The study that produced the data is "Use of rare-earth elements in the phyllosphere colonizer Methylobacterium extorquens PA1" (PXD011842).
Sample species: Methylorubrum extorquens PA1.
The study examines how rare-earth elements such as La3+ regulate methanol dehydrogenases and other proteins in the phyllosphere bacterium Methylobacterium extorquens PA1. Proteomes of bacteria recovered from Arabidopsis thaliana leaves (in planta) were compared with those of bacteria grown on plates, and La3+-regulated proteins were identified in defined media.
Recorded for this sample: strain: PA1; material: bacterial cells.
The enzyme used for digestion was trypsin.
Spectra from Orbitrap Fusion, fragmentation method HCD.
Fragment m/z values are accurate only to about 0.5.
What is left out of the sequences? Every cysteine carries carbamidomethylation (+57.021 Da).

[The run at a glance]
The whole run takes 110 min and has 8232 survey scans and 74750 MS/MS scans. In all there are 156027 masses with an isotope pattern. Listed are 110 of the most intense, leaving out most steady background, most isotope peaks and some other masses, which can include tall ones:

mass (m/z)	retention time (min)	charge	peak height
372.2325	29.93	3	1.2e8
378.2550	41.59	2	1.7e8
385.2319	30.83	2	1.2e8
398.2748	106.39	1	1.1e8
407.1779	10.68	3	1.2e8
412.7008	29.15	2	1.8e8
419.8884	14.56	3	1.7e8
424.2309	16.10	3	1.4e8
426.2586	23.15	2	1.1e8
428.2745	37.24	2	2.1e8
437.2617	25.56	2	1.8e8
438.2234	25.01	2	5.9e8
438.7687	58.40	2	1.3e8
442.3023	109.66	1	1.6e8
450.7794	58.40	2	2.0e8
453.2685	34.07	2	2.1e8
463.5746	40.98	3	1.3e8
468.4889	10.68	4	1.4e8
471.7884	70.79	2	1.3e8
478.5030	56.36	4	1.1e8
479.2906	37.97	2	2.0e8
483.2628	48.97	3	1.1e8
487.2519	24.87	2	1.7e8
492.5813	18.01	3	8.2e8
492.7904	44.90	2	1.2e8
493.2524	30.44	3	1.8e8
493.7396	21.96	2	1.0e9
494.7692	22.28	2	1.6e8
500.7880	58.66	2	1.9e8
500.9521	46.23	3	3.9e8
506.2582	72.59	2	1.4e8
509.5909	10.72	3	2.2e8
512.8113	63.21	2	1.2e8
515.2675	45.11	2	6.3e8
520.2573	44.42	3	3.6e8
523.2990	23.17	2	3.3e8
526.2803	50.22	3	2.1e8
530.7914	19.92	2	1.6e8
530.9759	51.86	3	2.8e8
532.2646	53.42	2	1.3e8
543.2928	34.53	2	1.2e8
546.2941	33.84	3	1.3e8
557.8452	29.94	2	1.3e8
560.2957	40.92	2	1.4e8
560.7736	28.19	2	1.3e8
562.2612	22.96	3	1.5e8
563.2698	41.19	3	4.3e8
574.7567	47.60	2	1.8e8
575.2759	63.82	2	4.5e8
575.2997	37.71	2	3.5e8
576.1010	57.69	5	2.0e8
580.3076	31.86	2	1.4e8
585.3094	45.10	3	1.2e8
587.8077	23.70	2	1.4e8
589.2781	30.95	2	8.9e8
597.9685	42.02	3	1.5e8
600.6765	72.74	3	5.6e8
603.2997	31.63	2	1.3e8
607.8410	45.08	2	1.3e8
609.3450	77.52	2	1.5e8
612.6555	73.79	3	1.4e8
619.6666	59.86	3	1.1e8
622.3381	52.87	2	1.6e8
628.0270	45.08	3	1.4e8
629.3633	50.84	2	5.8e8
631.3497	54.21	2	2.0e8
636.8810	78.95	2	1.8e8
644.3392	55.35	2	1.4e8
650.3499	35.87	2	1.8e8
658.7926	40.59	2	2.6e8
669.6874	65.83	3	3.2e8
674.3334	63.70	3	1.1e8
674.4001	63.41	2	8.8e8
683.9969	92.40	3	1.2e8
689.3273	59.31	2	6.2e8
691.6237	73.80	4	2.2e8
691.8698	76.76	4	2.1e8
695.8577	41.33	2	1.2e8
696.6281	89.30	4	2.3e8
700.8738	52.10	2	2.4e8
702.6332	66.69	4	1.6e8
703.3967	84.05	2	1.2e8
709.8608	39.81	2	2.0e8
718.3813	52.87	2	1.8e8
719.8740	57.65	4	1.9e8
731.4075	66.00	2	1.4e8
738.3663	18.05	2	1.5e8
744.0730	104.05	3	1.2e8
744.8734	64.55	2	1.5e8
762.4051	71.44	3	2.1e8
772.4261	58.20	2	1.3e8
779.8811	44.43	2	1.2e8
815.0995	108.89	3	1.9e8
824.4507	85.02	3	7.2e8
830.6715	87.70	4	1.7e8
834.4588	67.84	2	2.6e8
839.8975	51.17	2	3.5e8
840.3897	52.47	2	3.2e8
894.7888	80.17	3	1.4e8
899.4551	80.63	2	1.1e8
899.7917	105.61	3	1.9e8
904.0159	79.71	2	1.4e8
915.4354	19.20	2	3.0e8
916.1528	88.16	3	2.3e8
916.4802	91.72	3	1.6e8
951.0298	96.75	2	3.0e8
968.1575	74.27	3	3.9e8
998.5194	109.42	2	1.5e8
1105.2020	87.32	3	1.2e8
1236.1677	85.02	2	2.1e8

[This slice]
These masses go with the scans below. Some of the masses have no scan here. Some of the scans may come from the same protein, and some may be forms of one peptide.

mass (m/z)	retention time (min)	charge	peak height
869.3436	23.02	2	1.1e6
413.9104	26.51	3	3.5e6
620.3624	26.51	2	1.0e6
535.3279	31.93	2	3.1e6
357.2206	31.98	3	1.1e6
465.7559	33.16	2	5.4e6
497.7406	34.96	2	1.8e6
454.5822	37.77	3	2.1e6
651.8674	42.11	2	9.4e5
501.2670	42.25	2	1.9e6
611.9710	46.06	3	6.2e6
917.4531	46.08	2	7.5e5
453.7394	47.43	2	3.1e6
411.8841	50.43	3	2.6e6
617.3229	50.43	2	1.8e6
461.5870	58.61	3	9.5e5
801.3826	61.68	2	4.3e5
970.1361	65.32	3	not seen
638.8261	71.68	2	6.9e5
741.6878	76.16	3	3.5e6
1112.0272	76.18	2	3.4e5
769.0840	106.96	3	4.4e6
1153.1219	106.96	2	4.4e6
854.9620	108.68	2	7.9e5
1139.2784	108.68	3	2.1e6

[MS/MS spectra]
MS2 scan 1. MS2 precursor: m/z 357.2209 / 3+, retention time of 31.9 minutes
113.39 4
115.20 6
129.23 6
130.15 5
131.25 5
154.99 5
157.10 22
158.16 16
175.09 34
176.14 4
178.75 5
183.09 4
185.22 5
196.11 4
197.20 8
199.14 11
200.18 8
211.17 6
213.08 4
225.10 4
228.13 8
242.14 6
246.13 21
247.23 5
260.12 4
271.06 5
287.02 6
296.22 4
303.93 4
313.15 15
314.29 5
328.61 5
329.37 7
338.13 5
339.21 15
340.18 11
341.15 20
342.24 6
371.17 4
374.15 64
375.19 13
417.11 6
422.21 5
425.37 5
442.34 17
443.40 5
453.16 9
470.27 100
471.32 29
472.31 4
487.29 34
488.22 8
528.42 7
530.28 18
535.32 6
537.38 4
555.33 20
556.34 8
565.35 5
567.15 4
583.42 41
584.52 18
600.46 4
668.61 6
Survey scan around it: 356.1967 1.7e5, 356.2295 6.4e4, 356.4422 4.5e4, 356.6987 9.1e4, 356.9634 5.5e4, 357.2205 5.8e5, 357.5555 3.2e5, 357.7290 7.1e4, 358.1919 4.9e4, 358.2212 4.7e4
Rank 1: RALELIQAR
Match confidence: almost certain
Could also be: none
Ions assigned:
157.10: y1-H2O
175.09: y1
246.13: y2
313.15: a3
341.15: b3
374.15: y3
375.19: y3 isotope
470.27: b4
471.32: b4 isotope
487.29: y4
488.22: y4 isotope
565.35: b5-H2O
583.42: b5
584.52: b5 isotope
600.46: y5

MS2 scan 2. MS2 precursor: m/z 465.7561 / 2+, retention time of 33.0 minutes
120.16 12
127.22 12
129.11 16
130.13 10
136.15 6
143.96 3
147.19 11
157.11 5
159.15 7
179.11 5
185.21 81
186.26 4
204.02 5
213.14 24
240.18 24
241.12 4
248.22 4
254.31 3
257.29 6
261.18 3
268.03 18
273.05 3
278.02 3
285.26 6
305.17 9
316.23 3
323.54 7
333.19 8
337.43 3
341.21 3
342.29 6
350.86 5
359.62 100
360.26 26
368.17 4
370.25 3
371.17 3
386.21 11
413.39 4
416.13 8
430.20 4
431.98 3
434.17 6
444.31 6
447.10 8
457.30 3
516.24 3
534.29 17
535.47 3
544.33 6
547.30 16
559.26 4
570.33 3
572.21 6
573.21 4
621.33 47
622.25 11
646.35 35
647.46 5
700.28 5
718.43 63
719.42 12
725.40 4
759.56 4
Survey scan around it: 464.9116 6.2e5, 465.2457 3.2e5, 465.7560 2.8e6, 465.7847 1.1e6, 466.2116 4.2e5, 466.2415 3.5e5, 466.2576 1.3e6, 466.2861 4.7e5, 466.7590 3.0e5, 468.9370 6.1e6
Rank 1: VLPSSNWK
Match confidence: almost certain
Could also be: none
Ions assigned:
129.11: y1-H2O
147.19: y1
159.15: imm W
185.21: a2
213.14: b2
316.23: y2-NH3
333.19: y2
359.62: y6 2+
430.20: y3-NH3
516.24: y4-H2O
534.29: y4
535.47: y4 isotope
570.33: a6
621.33: y5
622.25: y5 isotope
700.28: y6-H2O
718.43: y6
719.42: y6 isotope

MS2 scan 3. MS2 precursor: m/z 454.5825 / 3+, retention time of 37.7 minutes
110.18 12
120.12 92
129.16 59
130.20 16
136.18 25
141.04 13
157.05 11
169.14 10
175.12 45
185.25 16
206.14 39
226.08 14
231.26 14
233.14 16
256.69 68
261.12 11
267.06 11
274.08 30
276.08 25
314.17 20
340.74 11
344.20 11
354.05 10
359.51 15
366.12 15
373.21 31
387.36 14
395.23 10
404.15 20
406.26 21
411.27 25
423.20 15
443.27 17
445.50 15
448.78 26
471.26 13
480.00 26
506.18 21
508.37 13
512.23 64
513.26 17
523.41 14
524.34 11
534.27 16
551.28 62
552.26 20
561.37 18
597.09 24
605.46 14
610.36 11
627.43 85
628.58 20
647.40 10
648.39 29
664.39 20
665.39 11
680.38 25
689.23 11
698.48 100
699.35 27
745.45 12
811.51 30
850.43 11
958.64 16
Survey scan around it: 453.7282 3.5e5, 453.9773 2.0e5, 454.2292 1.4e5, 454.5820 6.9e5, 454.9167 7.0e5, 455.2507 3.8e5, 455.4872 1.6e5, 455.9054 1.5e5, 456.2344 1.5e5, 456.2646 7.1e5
Rank 1: KGAFFLADTHVR
Match confidence: almost certain
Could also be: none
Ions assigned:
110.18: imm H
120.12: imm F
129.16: b3 2+
169.14: b2-NH3
175.12: y1
206.14: y3 2+
256.69: y4 2+
274.08: y2
404.15: b4
406.26: y7 2+
411.27: y3
448.78: precursor-H2O 3+
480.00: y8 2+
512.23: y4
513.26: y4 isotope
534.27: b5-NH3
551.28: b5
552.26: b5 isotope
627.43: y5
628.58: y5 isotope
664.39: b6
665.39: b6 isotope
698.48: y6
699.35: y6 isotope
811.51: y7
850.43: b8
958.64: y8

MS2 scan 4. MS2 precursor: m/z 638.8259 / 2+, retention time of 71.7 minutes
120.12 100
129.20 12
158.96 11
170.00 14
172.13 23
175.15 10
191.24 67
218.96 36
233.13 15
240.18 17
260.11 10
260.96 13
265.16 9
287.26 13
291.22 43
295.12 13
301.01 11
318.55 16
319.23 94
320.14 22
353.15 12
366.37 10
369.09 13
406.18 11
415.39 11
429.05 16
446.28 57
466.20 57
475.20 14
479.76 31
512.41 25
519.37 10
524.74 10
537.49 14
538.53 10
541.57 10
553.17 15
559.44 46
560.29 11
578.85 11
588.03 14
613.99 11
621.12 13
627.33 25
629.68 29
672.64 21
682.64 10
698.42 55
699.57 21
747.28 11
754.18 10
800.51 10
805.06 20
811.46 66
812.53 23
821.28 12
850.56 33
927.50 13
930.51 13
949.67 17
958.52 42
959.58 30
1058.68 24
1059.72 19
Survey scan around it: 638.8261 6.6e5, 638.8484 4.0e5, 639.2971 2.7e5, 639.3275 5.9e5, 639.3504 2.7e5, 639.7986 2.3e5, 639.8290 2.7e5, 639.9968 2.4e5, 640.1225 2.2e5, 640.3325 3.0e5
Compared with scan 3, this peptide measures about 85.09 Da lighter. Recurring here: scan 3's y1, y4, y5, y6, y7, y8 and y8 2+. Moved by the same mass: that scan's b4 to 319.23 (b3 here), b5 to 466.20 (b4 here).
Rank 1: (carb)-GAFFLADTHVR
Match confidence: more likely than not
Could also be: none
Ions assigned:
120.12: imm F
172.13: b2
175.15: y1
291.22: a3
319.23: b3
466.20: b4
479.76: y8 2+
512.41: y4
627.33: y5
698.42: y6
699.57: y6 isotope
747.28: b7-H2O
811.46: y7
812.53: y7 isotope
958.52: y8
959.58: y8 isotope

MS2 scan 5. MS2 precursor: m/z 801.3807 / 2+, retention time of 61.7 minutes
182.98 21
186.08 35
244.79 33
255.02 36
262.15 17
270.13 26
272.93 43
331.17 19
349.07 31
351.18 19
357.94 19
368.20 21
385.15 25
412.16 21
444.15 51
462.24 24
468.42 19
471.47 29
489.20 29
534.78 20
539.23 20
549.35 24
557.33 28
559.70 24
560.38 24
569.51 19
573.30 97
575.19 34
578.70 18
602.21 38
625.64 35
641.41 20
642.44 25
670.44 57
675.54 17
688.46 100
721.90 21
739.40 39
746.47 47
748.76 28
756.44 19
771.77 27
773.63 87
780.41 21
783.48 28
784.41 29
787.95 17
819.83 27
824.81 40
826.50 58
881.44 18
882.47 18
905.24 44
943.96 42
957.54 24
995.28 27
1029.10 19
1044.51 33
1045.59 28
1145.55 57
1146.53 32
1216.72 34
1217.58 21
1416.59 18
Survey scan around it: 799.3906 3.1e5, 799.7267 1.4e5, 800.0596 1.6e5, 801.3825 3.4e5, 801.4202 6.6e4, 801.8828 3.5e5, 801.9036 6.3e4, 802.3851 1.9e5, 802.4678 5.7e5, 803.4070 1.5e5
Rank 1: GQSLATSMSNYLSSR
Match confidence: almost certain
Could also be: none
Ions assigned:
186.08: b2
255.02: b3-H2O
262.15: y2
272.93: b3
331.17: y3-H2O
349.07: y3
368.20: b4-H2O
462.24: y4
573.30: y10 2+
625.64: y5
739.40: y6
826.50: y7
957.54: y8
1044.51: y9
1045.59: y9 isotope
1145.55: y10
1146.53: y10 isotope
1216.72: y11
1217.58: y11 isotope
1416.59: y13

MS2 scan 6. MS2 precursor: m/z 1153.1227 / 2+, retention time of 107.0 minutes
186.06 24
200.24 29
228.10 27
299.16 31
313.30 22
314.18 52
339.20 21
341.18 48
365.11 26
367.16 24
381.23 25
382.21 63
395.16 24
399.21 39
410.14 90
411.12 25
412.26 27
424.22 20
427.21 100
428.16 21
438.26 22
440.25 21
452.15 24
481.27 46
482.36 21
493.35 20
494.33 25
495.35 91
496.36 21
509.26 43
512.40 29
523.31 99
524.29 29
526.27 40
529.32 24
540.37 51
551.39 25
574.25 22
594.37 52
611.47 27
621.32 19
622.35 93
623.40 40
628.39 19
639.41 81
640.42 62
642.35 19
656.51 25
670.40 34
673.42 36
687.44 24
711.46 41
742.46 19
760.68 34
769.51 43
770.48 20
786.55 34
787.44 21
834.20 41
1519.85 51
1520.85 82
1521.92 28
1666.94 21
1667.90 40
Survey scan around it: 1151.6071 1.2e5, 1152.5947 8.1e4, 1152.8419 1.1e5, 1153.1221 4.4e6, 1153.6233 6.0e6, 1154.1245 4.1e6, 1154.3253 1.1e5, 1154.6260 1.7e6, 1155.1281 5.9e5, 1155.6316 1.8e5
Rank 1: GAANILVFPNLDAANIAFQFAK
Match confidence: highly likely
Could also be: none
Ions assigned:
200.24: b3 or y2-H2O
314.18: b4
427.21: b5
428.16: b5 isotope
493.35: y4
512.40: a6
523.31: b6-NH3
524.29: b6-NH3 isotope
540.37: b6
611.47: a7
621.32: b7-H2O
622.35: y5-H2O or b7-NH3
639.41: b7
640.42: y5
711.46: y6
760.68: y14 2+
769.51: b8-NH3
770.48: b8-NH3 isotope
786.55: b8
787.44: b8 isotope
834.20: y15 2+
1519.85: y14
1666.94: y15

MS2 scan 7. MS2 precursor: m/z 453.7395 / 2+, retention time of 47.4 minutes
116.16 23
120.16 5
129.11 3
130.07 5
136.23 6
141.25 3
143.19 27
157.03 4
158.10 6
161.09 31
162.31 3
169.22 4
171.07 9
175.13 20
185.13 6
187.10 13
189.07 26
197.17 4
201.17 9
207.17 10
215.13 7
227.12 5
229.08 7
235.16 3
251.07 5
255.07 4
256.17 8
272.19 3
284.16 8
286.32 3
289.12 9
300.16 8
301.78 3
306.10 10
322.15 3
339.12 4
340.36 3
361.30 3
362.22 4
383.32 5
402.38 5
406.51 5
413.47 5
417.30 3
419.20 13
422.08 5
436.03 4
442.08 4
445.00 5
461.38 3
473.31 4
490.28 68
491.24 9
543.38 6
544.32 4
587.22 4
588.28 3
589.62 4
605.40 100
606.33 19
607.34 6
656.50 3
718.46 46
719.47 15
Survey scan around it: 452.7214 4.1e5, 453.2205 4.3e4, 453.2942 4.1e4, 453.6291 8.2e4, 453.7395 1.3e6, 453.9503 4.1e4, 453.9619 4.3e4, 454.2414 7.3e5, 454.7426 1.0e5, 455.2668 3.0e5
Rank 1: STIDALMR
Match confidence: almost certain
Could also be: none
Ions assigned:
158.10: y1-NH3
161.09: a2
171.07: b2-H2O
175.13: y1
189.07: b2
284.16: b3-H2O
289.12: y2-NH3
306.10: y2
417.30: b4
419.20: y3
490.28: y4
491.24: y4 isotope
605.40: y5
606.33: y5 isotope
718.46: y6
719.47: y6 isotope

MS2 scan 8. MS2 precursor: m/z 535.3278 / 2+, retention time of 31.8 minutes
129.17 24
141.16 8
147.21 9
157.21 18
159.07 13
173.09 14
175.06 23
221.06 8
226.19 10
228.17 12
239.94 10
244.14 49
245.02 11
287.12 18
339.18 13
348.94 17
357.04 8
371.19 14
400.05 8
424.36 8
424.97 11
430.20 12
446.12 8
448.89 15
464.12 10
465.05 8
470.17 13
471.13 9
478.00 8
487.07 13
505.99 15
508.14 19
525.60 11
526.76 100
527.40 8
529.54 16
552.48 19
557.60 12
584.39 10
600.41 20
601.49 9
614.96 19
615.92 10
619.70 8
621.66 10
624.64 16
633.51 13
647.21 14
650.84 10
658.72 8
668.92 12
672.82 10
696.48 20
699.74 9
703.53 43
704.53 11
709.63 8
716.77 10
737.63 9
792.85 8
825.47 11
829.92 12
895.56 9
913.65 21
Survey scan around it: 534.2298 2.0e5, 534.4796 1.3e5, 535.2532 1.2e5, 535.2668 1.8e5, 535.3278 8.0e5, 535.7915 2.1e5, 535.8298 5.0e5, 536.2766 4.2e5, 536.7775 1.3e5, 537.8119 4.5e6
Same neutral mass as scan 1, in a different charge state and at about the same time. Recurring here: scan 1's b4, y1 and y5.
Rank 1: RALELIQAR
Match confidence: almost certain
Could also be: none
Ions assigned:
129.17: a1
175.06: y1
228.17: b2
244.14: y4 2+
470.17: b4
526.76: precursor-H2O 2+
600.41: y5
601.49: y5 isotope
696.48: b6
825.47: y7-NH3
895.56: b8
913.65: y8

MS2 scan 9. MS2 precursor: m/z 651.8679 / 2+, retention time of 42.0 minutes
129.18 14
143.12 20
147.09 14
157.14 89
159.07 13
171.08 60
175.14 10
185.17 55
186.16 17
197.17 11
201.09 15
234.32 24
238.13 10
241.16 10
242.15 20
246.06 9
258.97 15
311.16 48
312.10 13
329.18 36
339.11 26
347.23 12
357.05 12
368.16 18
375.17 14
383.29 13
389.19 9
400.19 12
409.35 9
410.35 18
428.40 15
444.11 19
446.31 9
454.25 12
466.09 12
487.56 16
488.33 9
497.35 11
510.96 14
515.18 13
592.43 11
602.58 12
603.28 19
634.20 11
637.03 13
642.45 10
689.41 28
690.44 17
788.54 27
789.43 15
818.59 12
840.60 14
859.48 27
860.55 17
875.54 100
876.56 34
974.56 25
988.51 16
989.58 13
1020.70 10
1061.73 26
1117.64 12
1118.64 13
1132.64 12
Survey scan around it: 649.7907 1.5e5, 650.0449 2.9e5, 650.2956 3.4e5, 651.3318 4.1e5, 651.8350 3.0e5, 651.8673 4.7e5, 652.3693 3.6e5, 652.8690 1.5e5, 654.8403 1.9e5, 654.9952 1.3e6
Rank 1: VAASVGEGSVVISK
Match confidence: almost certain
Could also be: none
Ions assigned:
129.18: y1-H2O
143.12: a2
147.09: y1
171.08: b2
242.15: b3
311.16: b4-H2O
329.18: b4
347.23: y3
400.19: a5
428.40: b5
446.31: y4
602.58: y13 2+
689.41: y7
690.44: y7 isotope
818.59: y8
875.54: y9
876.56: y9 isotope
974.56: y10
1061.73: y11
1132.64: y12

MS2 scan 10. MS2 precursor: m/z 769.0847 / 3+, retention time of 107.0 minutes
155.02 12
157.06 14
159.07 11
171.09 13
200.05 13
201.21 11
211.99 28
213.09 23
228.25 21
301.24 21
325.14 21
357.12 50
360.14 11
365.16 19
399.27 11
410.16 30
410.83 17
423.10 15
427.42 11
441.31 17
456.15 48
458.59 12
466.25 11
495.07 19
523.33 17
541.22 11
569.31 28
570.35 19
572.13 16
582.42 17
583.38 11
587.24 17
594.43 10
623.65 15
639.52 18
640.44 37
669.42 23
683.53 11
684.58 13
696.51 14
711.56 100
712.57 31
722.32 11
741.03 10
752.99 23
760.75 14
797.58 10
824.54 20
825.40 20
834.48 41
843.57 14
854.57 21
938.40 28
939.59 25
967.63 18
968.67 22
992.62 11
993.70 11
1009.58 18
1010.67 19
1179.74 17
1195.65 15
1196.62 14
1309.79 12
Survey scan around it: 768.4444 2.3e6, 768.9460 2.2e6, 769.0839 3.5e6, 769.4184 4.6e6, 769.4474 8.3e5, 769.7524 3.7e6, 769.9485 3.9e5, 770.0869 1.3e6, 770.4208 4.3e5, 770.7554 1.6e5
Same neutral mass as scan 6, at another charge and at about the same time. Shared peaks include scan 6's b5, b7, y5, y6 and y14 2+.
Rank 1: GAANILVFPNLDAANIAFQFAK
Match confidence: almost certain
Could also be: none
Ions assigned:
200.05: b3 or y2-H2O
365.16: y3
427.42: b5
523.33: b6-NH3
639.52: b7
640.44: y5
684.58: b14 2+
711.56: y6
712.57: y6 isotope
760.75: y14 2+
824.54: y7
938.40: y8
992.62: y9-NH3
1009.58: y9
1195.65: y11
1196.62: y11 isotope

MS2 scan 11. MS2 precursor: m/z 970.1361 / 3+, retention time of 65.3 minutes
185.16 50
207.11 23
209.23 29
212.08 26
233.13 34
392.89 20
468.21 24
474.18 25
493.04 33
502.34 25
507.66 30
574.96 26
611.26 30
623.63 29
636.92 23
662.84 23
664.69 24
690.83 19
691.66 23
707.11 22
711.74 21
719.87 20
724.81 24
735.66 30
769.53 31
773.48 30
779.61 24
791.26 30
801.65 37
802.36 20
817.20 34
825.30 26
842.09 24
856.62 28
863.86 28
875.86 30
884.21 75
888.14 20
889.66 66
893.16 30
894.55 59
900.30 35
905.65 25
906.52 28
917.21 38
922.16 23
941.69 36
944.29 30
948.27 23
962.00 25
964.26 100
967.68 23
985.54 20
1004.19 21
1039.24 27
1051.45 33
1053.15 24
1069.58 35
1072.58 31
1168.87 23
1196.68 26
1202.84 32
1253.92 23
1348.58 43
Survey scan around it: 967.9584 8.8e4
Rank 1: no reliable match

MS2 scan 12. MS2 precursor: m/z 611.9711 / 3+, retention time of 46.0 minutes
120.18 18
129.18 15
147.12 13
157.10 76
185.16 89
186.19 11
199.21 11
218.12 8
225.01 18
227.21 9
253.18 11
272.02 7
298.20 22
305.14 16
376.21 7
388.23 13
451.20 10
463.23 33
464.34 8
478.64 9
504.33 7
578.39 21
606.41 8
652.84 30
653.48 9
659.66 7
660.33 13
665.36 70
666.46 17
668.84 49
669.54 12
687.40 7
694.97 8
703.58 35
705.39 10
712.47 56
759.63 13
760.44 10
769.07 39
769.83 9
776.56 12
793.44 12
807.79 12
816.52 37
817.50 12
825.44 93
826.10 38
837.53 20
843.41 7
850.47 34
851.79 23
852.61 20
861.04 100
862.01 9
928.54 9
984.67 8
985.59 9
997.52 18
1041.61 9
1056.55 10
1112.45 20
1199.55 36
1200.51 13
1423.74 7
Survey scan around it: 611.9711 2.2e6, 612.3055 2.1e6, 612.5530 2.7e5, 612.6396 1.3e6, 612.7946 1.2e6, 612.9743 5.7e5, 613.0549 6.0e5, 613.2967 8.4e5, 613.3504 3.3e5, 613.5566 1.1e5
Rank 1: IALLSHSDFGQSDSASAK
Match confidence: almost certain
Could also be: none
Ions assigned:
120.18: imm F
129.18: y1-H2O
147.12: y1
157.10: a2
185.16: b2
218.12: y2
298.20: b3
305.14: y3
376.21: y4
463.23: y5
464.34: y5 isotope
578.39: y6
665.36: y7
666.46: y7 isotope
668.84: y13 2+
703.58: y14-H2O 2+
712.47: y14 2+
769.07: y15 2+
793.44: y8
816.52: y16-H2O 2+
825.44: y16 2+
837.53: b8
850.47: y9
861.04: y17 2+
984.67: b9
997.52: y10
1041.61: b10
1112.45: y11
1199.55: y12
1200.51: y12 isotope
1423.74: y14

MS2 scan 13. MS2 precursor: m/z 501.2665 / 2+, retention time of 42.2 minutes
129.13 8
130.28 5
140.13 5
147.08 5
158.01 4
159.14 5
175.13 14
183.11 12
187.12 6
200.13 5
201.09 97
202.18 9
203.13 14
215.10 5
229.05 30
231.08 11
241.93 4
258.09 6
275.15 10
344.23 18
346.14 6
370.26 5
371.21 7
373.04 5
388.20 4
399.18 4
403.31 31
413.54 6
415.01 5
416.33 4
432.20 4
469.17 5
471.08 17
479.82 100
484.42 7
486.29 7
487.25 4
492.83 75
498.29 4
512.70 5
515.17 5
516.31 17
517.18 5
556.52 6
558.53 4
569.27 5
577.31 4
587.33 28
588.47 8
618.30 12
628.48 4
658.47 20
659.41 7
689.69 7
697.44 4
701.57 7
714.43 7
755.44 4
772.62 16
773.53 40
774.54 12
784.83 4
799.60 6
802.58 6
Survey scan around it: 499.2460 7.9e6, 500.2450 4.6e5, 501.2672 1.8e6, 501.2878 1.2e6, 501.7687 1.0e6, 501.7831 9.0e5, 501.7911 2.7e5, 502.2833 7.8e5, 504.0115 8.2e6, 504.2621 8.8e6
Rank 1: DLDAAIGAGAK
Match confidence: almost certain
Could also be: none
Ions assigned:
129.13: y1-H2O
147.08: y1
201.09: a2
229.05: b2
275.15: y3
344.23: b3
346.14: y4
403.31: y5
486.29: b5
516.31: y6
517.18: y6 isotope
587.33: y7
588.47: y7 isotope
658.47: y8
659.41: y8 isotope
755.44: y9-H2O
773.53: y9
774.54: y9 isotope

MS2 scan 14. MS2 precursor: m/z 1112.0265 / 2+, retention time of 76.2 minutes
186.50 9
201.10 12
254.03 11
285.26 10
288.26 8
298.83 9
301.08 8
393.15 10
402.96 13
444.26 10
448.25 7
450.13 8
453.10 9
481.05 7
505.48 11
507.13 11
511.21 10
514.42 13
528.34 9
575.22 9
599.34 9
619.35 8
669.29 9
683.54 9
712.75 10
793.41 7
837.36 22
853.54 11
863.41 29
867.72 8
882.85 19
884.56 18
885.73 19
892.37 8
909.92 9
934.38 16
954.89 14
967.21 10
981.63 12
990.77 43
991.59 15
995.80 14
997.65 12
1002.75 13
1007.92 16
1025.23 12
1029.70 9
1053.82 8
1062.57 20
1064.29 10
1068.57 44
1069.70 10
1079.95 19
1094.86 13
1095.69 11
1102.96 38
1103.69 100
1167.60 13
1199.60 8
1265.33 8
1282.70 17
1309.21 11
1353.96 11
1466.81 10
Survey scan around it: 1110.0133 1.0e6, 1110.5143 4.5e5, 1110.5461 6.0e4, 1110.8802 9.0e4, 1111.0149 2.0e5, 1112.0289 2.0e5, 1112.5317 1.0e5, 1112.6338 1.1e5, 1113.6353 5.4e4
Rank 1: QDPSAEEIADVAIACANHVGR
Match confidence: almost certain
Could also be: none
Ions assigned:
450.13: y4-H2O
481.05: b5-H2O
853.54: b8-NH3
884.56: y8
990.77: y19 2+
997.65: y9
1025.23: b20 2+
1068.57: y10
1069.70: y10 isotope
1102.96: precursor-H2O 2+
1167.60: y11
1282.70: y12
1353.96: y13
1466.81: y14

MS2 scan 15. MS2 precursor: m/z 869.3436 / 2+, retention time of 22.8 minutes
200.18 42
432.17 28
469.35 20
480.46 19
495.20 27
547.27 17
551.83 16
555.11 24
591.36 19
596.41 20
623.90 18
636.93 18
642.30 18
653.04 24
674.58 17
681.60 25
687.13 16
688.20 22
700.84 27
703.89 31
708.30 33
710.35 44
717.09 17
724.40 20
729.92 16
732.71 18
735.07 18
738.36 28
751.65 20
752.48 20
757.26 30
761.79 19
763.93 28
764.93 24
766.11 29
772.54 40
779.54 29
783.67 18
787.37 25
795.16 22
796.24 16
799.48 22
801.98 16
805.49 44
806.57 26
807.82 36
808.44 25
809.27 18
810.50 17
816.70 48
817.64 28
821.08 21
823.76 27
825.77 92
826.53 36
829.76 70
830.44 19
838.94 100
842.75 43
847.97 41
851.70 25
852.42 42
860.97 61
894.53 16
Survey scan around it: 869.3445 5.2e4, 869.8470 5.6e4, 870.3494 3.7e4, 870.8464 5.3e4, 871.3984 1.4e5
Rank 1: unidentified

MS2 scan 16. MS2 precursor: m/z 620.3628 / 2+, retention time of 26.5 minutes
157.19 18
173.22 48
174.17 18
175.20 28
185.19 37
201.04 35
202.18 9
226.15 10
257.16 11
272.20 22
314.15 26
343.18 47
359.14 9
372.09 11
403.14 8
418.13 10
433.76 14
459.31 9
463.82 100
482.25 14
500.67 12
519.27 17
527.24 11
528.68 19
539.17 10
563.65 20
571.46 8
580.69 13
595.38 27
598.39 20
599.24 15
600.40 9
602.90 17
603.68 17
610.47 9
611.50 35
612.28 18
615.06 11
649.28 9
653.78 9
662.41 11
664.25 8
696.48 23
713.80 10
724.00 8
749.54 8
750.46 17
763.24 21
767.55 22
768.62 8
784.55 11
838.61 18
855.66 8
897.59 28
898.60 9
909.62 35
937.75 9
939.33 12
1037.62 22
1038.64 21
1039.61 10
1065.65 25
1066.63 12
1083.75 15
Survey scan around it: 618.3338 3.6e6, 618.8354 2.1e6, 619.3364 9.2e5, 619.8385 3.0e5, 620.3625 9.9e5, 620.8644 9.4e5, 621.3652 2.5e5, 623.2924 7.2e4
Rank 1: LAEAAATLRPAR
Match confidence: almost certain
Could also be: none
Ions assigned:
157.19: a2 or y1-H2O
175.20: y1
185.19: b2
314.15: b3
343.18: y3
463.82: y9 2+
527.24: b6
595.38: y5-NH3
611.50: precursor-H2O 2+
696.48: y6-NH3
784.55: y7
855.66: y8
897.59: b9
898.60: b9 isotope
1037.62: y10-H2O or a11
1065.65: b11
1066.63: b11 isotope

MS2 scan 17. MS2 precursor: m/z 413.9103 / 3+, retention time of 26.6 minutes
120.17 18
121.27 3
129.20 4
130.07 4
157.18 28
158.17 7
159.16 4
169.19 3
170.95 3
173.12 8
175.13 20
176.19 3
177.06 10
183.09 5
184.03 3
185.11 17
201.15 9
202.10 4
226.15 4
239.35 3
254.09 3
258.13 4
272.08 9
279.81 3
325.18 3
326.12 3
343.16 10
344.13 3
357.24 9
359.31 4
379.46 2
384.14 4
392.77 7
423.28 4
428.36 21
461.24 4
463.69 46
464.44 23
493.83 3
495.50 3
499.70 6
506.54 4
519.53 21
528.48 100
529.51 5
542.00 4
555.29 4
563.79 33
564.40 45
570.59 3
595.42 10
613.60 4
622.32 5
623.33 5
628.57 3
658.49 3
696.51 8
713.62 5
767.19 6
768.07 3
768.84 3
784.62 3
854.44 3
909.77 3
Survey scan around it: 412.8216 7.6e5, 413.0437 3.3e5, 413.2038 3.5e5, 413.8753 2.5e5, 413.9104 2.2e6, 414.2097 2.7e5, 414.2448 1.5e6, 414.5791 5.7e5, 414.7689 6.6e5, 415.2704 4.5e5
Same neutral mass as scan 16, at another charge and at about the same time. Shared peaks include that scan's b2, y1, y3, y7 and y9 2+.
Rank 1: LAEAAATLRPAR
Match confidence: almost certain
Could also be: none
Ions assigned:
157.18: a2 or y1-H2O
175.13: y1
185.11: b2
343.16: y3
357.24: y6 2+ or a4
392.77: y7 2+
428.36: y8 2+
463.69: y9 2+
519.53: y10-H2O 2+
528.48: y10 2+
563.79: y11 2+
595.42: y5-NH3
784.62: y7

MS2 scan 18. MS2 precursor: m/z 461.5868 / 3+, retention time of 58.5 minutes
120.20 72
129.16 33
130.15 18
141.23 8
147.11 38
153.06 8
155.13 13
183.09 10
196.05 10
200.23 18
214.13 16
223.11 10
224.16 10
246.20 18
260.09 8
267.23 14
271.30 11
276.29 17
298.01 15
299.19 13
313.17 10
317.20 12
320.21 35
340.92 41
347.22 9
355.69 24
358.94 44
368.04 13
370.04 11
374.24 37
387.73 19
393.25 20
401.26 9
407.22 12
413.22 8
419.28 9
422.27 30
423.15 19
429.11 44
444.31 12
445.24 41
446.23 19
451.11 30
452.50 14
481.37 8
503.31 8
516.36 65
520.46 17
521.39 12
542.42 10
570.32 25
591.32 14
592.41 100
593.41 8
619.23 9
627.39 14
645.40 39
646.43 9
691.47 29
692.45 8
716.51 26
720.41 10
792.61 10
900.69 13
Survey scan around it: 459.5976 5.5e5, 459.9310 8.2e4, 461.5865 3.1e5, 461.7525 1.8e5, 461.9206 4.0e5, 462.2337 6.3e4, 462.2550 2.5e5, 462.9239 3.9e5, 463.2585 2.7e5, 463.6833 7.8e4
Rank 1: FKFFPAEAAGGLK
Match confidence: almost certain
Could also be: none
Ions assigned:
120.20: imm F
129.16: y1-H2O
147.11: y1
223.11: y5 2+
260.09: y2
317.20: y3
358.94: y8 2+
374.24: y4
407.22: y9 2+
445.24: y5
516.36: y6
570.32: b4
645.40: y7
646.43: y7 isotope
716.51: y8
720.41: b6-H2O

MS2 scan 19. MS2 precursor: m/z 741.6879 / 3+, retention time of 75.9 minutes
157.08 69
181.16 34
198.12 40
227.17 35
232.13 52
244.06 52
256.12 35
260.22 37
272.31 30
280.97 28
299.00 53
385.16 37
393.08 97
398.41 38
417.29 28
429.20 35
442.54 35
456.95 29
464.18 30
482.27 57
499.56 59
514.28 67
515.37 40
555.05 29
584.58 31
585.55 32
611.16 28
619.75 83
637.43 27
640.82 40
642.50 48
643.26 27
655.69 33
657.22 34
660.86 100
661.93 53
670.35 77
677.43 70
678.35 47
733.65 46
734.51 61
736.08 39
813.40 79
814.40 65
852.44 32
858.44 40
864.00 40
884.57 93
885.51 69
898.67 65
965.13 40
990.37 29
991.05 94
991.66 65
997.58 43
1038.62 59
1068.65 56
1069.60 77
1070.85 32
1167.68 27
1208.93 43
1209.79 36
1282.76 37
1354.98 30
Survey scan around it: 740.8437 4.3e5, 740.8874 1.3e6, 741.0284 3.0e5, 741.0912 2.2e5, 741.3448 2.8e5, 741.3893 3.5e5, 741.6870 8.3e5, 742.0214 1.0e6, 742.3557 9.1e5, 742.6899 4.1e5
The same neutral mass as scan 14, at another charge and at about the same time. The peaks in common include that scan's y8, y9, y10, y11, y12 and y19 2+.
Rank 1: QDPSAEEIADVAIACANHVGR
Match confidence: almost certain
Could also be: none
Ions assigned:
232.13: y2
244.06: b2
584.58: y11 2+
611.16: b6-NH3
660.86: y19 3+
670.35: b13 2+
677.43: y13 2+
736.08: precursor-H2O 3+
813.40: y7
884.57: y8
898.67: y17 2+
990.37: y19 2+
997.58: y9
1068.65: y10
1167.68: y11
1282.76: y12

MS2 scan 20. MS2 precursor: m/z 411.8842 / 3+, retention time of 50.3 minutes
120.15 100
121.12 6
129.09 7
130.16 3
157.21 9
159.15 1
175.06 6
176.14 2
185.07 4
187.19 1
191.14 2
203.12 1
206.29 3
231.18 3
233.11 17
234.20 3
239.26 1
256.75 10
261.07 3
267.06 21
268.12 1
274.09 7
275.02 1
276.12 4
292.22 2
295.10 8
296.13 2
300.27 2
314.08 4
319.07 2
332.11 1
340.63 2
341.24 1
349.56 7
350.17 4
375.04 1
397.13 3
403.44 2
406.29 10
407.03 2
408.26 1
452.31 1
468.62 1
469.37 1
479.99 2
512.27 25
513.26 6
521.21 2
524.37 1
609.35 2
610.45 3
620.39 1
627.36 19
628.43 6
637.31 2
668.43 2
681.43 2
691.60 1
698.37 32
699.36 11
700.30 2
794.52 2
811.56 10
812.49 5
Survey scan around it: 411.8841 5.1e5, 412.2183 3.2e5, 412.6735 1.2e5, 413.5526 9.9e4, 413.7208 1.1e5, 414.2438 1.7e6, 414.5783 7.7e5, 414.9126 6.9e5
Relative to scan 3, this peptide measures about 128.09 Da lighter. Recurring here: that scan's y2, y3 2+, y4, y4 2+, y5, y6, y7 and y7 2+. Moved by the same mass: scan 3's b4 to 276.12 (b3 here).
Rank 1: GAFFLADTHVR
Match confidence: almost certain
Could also be: none
Ions assigned:
120.15: imm F
129.09: b2
157.21: y1-H2O
175.06: y1
206.29: y3 2+
256.75: y4 2+
274.09: y2
276.12: b3
406.29: y7 2+
512.27: y4
513.26: y4 isotope
627.36: y5
628.43: y5 isotope
698.37: y6
699.36: y6 isotope
811.56: y7
812.49: y7 isotope

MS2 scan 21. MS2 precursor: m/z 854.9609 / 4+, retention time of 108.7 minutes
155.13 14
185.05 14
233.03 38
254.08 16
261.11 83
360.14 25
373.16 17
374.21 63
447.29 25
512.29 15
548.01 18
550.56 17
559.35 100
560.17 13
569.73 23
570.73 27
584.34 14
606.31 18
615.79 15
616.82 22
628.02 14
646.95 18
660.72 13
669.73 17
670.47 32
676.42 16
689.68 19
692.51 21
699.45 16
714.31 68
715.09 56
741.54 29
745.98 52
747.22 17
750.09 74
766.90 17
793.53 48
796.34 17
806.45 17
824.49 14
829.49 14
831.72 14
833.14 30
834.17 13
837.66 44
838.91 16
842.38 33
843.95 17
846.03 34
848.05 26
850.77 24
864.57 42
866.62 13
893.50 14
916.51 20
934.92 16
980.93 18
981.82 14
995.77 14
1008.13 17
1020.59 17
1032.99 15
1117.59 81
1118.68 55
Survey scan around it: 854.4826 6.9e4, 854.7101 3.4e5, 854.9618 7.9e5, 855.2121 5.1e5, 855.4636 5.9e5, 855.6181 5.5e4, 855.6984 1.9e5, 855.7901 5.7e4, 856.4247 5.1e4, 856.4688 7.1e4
Rank 1: FIVSPGLTAPLTEAALTSGVPYLPGVATSADIMR via the M+1 peak
Match confidence: highly likely
Could also be: none
Ions assigned:
233.03: a2
261.11: b2
360.14: b3
447.29: b4
559.35: y11 2+
692.51: y6
714.31: b7
745.98: y14 2+
793.53: y7
833.14: b17-H2O 2+
842.38: b17 2+
864.57: y8
1020.59: y10
1117.59: y11
1118.68: y11 isotope

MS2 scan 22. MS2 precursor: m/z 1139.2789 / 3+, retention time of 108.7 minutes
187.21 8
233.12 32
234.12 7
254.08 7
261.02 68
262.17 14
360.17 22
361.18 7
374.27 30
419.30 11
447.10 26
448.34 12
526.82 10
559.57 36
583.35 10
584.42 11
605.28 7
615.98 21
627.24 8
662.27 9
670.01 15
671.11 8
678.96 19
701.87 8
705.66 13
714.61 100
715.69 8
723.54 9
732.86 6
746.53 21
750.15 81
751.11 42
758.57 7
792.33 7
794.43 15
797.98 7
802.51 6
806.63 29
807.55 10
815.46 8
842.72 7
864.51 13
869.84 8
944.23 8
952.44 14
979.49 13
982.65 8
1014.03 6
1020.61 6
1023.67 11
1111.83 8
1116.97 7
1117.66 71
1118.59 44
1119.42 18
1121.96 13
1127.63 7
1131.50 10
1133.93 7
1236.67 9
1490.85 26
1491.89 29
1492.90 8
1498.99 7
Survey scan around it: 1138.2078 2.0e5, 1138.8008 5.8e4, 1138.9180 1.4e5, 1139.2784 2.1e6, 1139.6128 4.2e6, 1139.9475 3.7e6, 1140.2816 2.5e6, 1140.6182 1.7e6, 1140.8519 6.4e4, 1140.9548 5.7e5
Rank 1: FIVSPGLTAPLTEAALTSGVPYLPGVATSADIMR
Match confidence: highly likely
Could also be: none
Ions assigned:
233.12: a2
261.02: b2
360.17: b3
361.18: b3 isotope
419.30: y3
447.10: b4
559.57: y11 2+
583.35: b6-H2O
605.28: y5
615.98: y12 2+
714.61: b7
715.69: b7 isotope
815.46: b8
864.51: y8
1020.61: y10
1117.66: y11
1118.59: y11 isotope
1490.85: y14
1491.89: y14 isotope

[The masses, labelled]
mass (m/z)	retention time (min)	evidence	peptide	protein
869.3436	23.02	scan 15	unassigned	-
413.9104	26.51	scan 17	LAEAAATLRPAR	2-dehydro-3-deoxy-phosphogluconate aldolase (B7KYC0)
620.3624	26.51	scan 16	LAEAAATLRPAR	2-dehydro-3-deoxy-phosphogluconate aldolase (B7KYC0)
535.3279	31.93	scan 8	RALELIQAR	dme
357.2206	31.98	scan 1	RALELIQAR	dme
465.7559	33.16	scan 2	VLPSSNWK	dme
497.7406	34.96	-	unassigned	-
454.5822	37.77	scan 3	KGAFFLADTHVR	dme
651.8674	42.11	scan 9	VAASVGEGSVVISK	Thioredoxin reductase (A0A1P8QNM2)
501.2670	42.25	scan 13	DLDAAIGAGAK	2-dehydro-3-deoxy-phosphogluconate aldolase (B7KYC0)
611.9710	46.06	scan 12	IALLSHSDFGQSDSASAK	dme
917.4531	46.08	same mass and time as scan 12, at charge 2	IALLSHSDFGQSDSASAK	dme
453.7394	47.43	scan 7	STIDALMR	2-dehydro-3-deoxy-phosphogluconate aldolase (B7KYC0)
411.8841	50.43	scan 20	GAFFLADTHVR	dme
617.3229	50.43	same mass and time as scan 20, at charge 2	GAFFLADTHVR	dme
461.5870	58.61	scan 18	FKFFPAEAAGGLK	2-dehydro-3-deoxy-phosphogluconate aldolase (B7KYC0)
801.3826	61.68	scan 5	GQSLATSMSNYLSSR	Thioredoxin reductase (A0A1P8QNM2)
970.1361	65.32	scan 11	unassigned	-
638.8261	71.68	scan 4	(carb)-GAFFLADTHVR (uncertain)	dme, if the peptide is right
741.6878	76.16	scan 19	QDPSAEEIADVAIACANHVGR	dme
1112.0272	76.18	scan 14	QDPSAEEIADVAIACANHVGR	dme
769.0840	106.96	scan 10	GAANILVFPNLDAANIAFQFAK	dme
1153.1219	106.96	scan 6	GAANILVFPNLDAANIAFQFAK	dme
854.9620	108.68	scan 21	FIVSPGLTAPLTEAALTSGVPYLPGVATSADIMR via the M+1 peak	2-dehydro-3-deoxy-phosphogluconate aldolase (B7KYC0)
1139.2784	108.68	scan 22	FIVSPGLTAPLTEAALTSGVPYLPGVATSADIMR	2-dehydro-3-deoxy-phosphogluconate aldolase (B7KYC0)

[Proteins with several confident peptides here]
- Scans 1, 2, 3, 6, 8, 10, 12, 14, 19 and 20: 7 peptides of NAD-dependent malic enzyme (dme, A0A1S1P810, Methylorubrum extorquens). These scans cover residues 593-625, 632-649, 653-661 and 685-714 of its 777 residues. Scan 4 may belong here too.
- Scans 5 and 9: 2 peptides of Thioredoxin reductase (TK0001_0961, A0A1P8QNM2, Methylorubrum extorquens). These scans cover residues 401-415 and 518-531 of its 538 residues.
- Scans 7, 13, 16, 17, 18, 21 and 22: 5 peptides of 2-dehydro-3-deoxy-phosphogluconate aldolase (Mchl_2283, B7KYC0, Methylorubrum extorquens). These scans cover residues 2-9, 74-118, 127-139 and 195-206 of its 206 residues.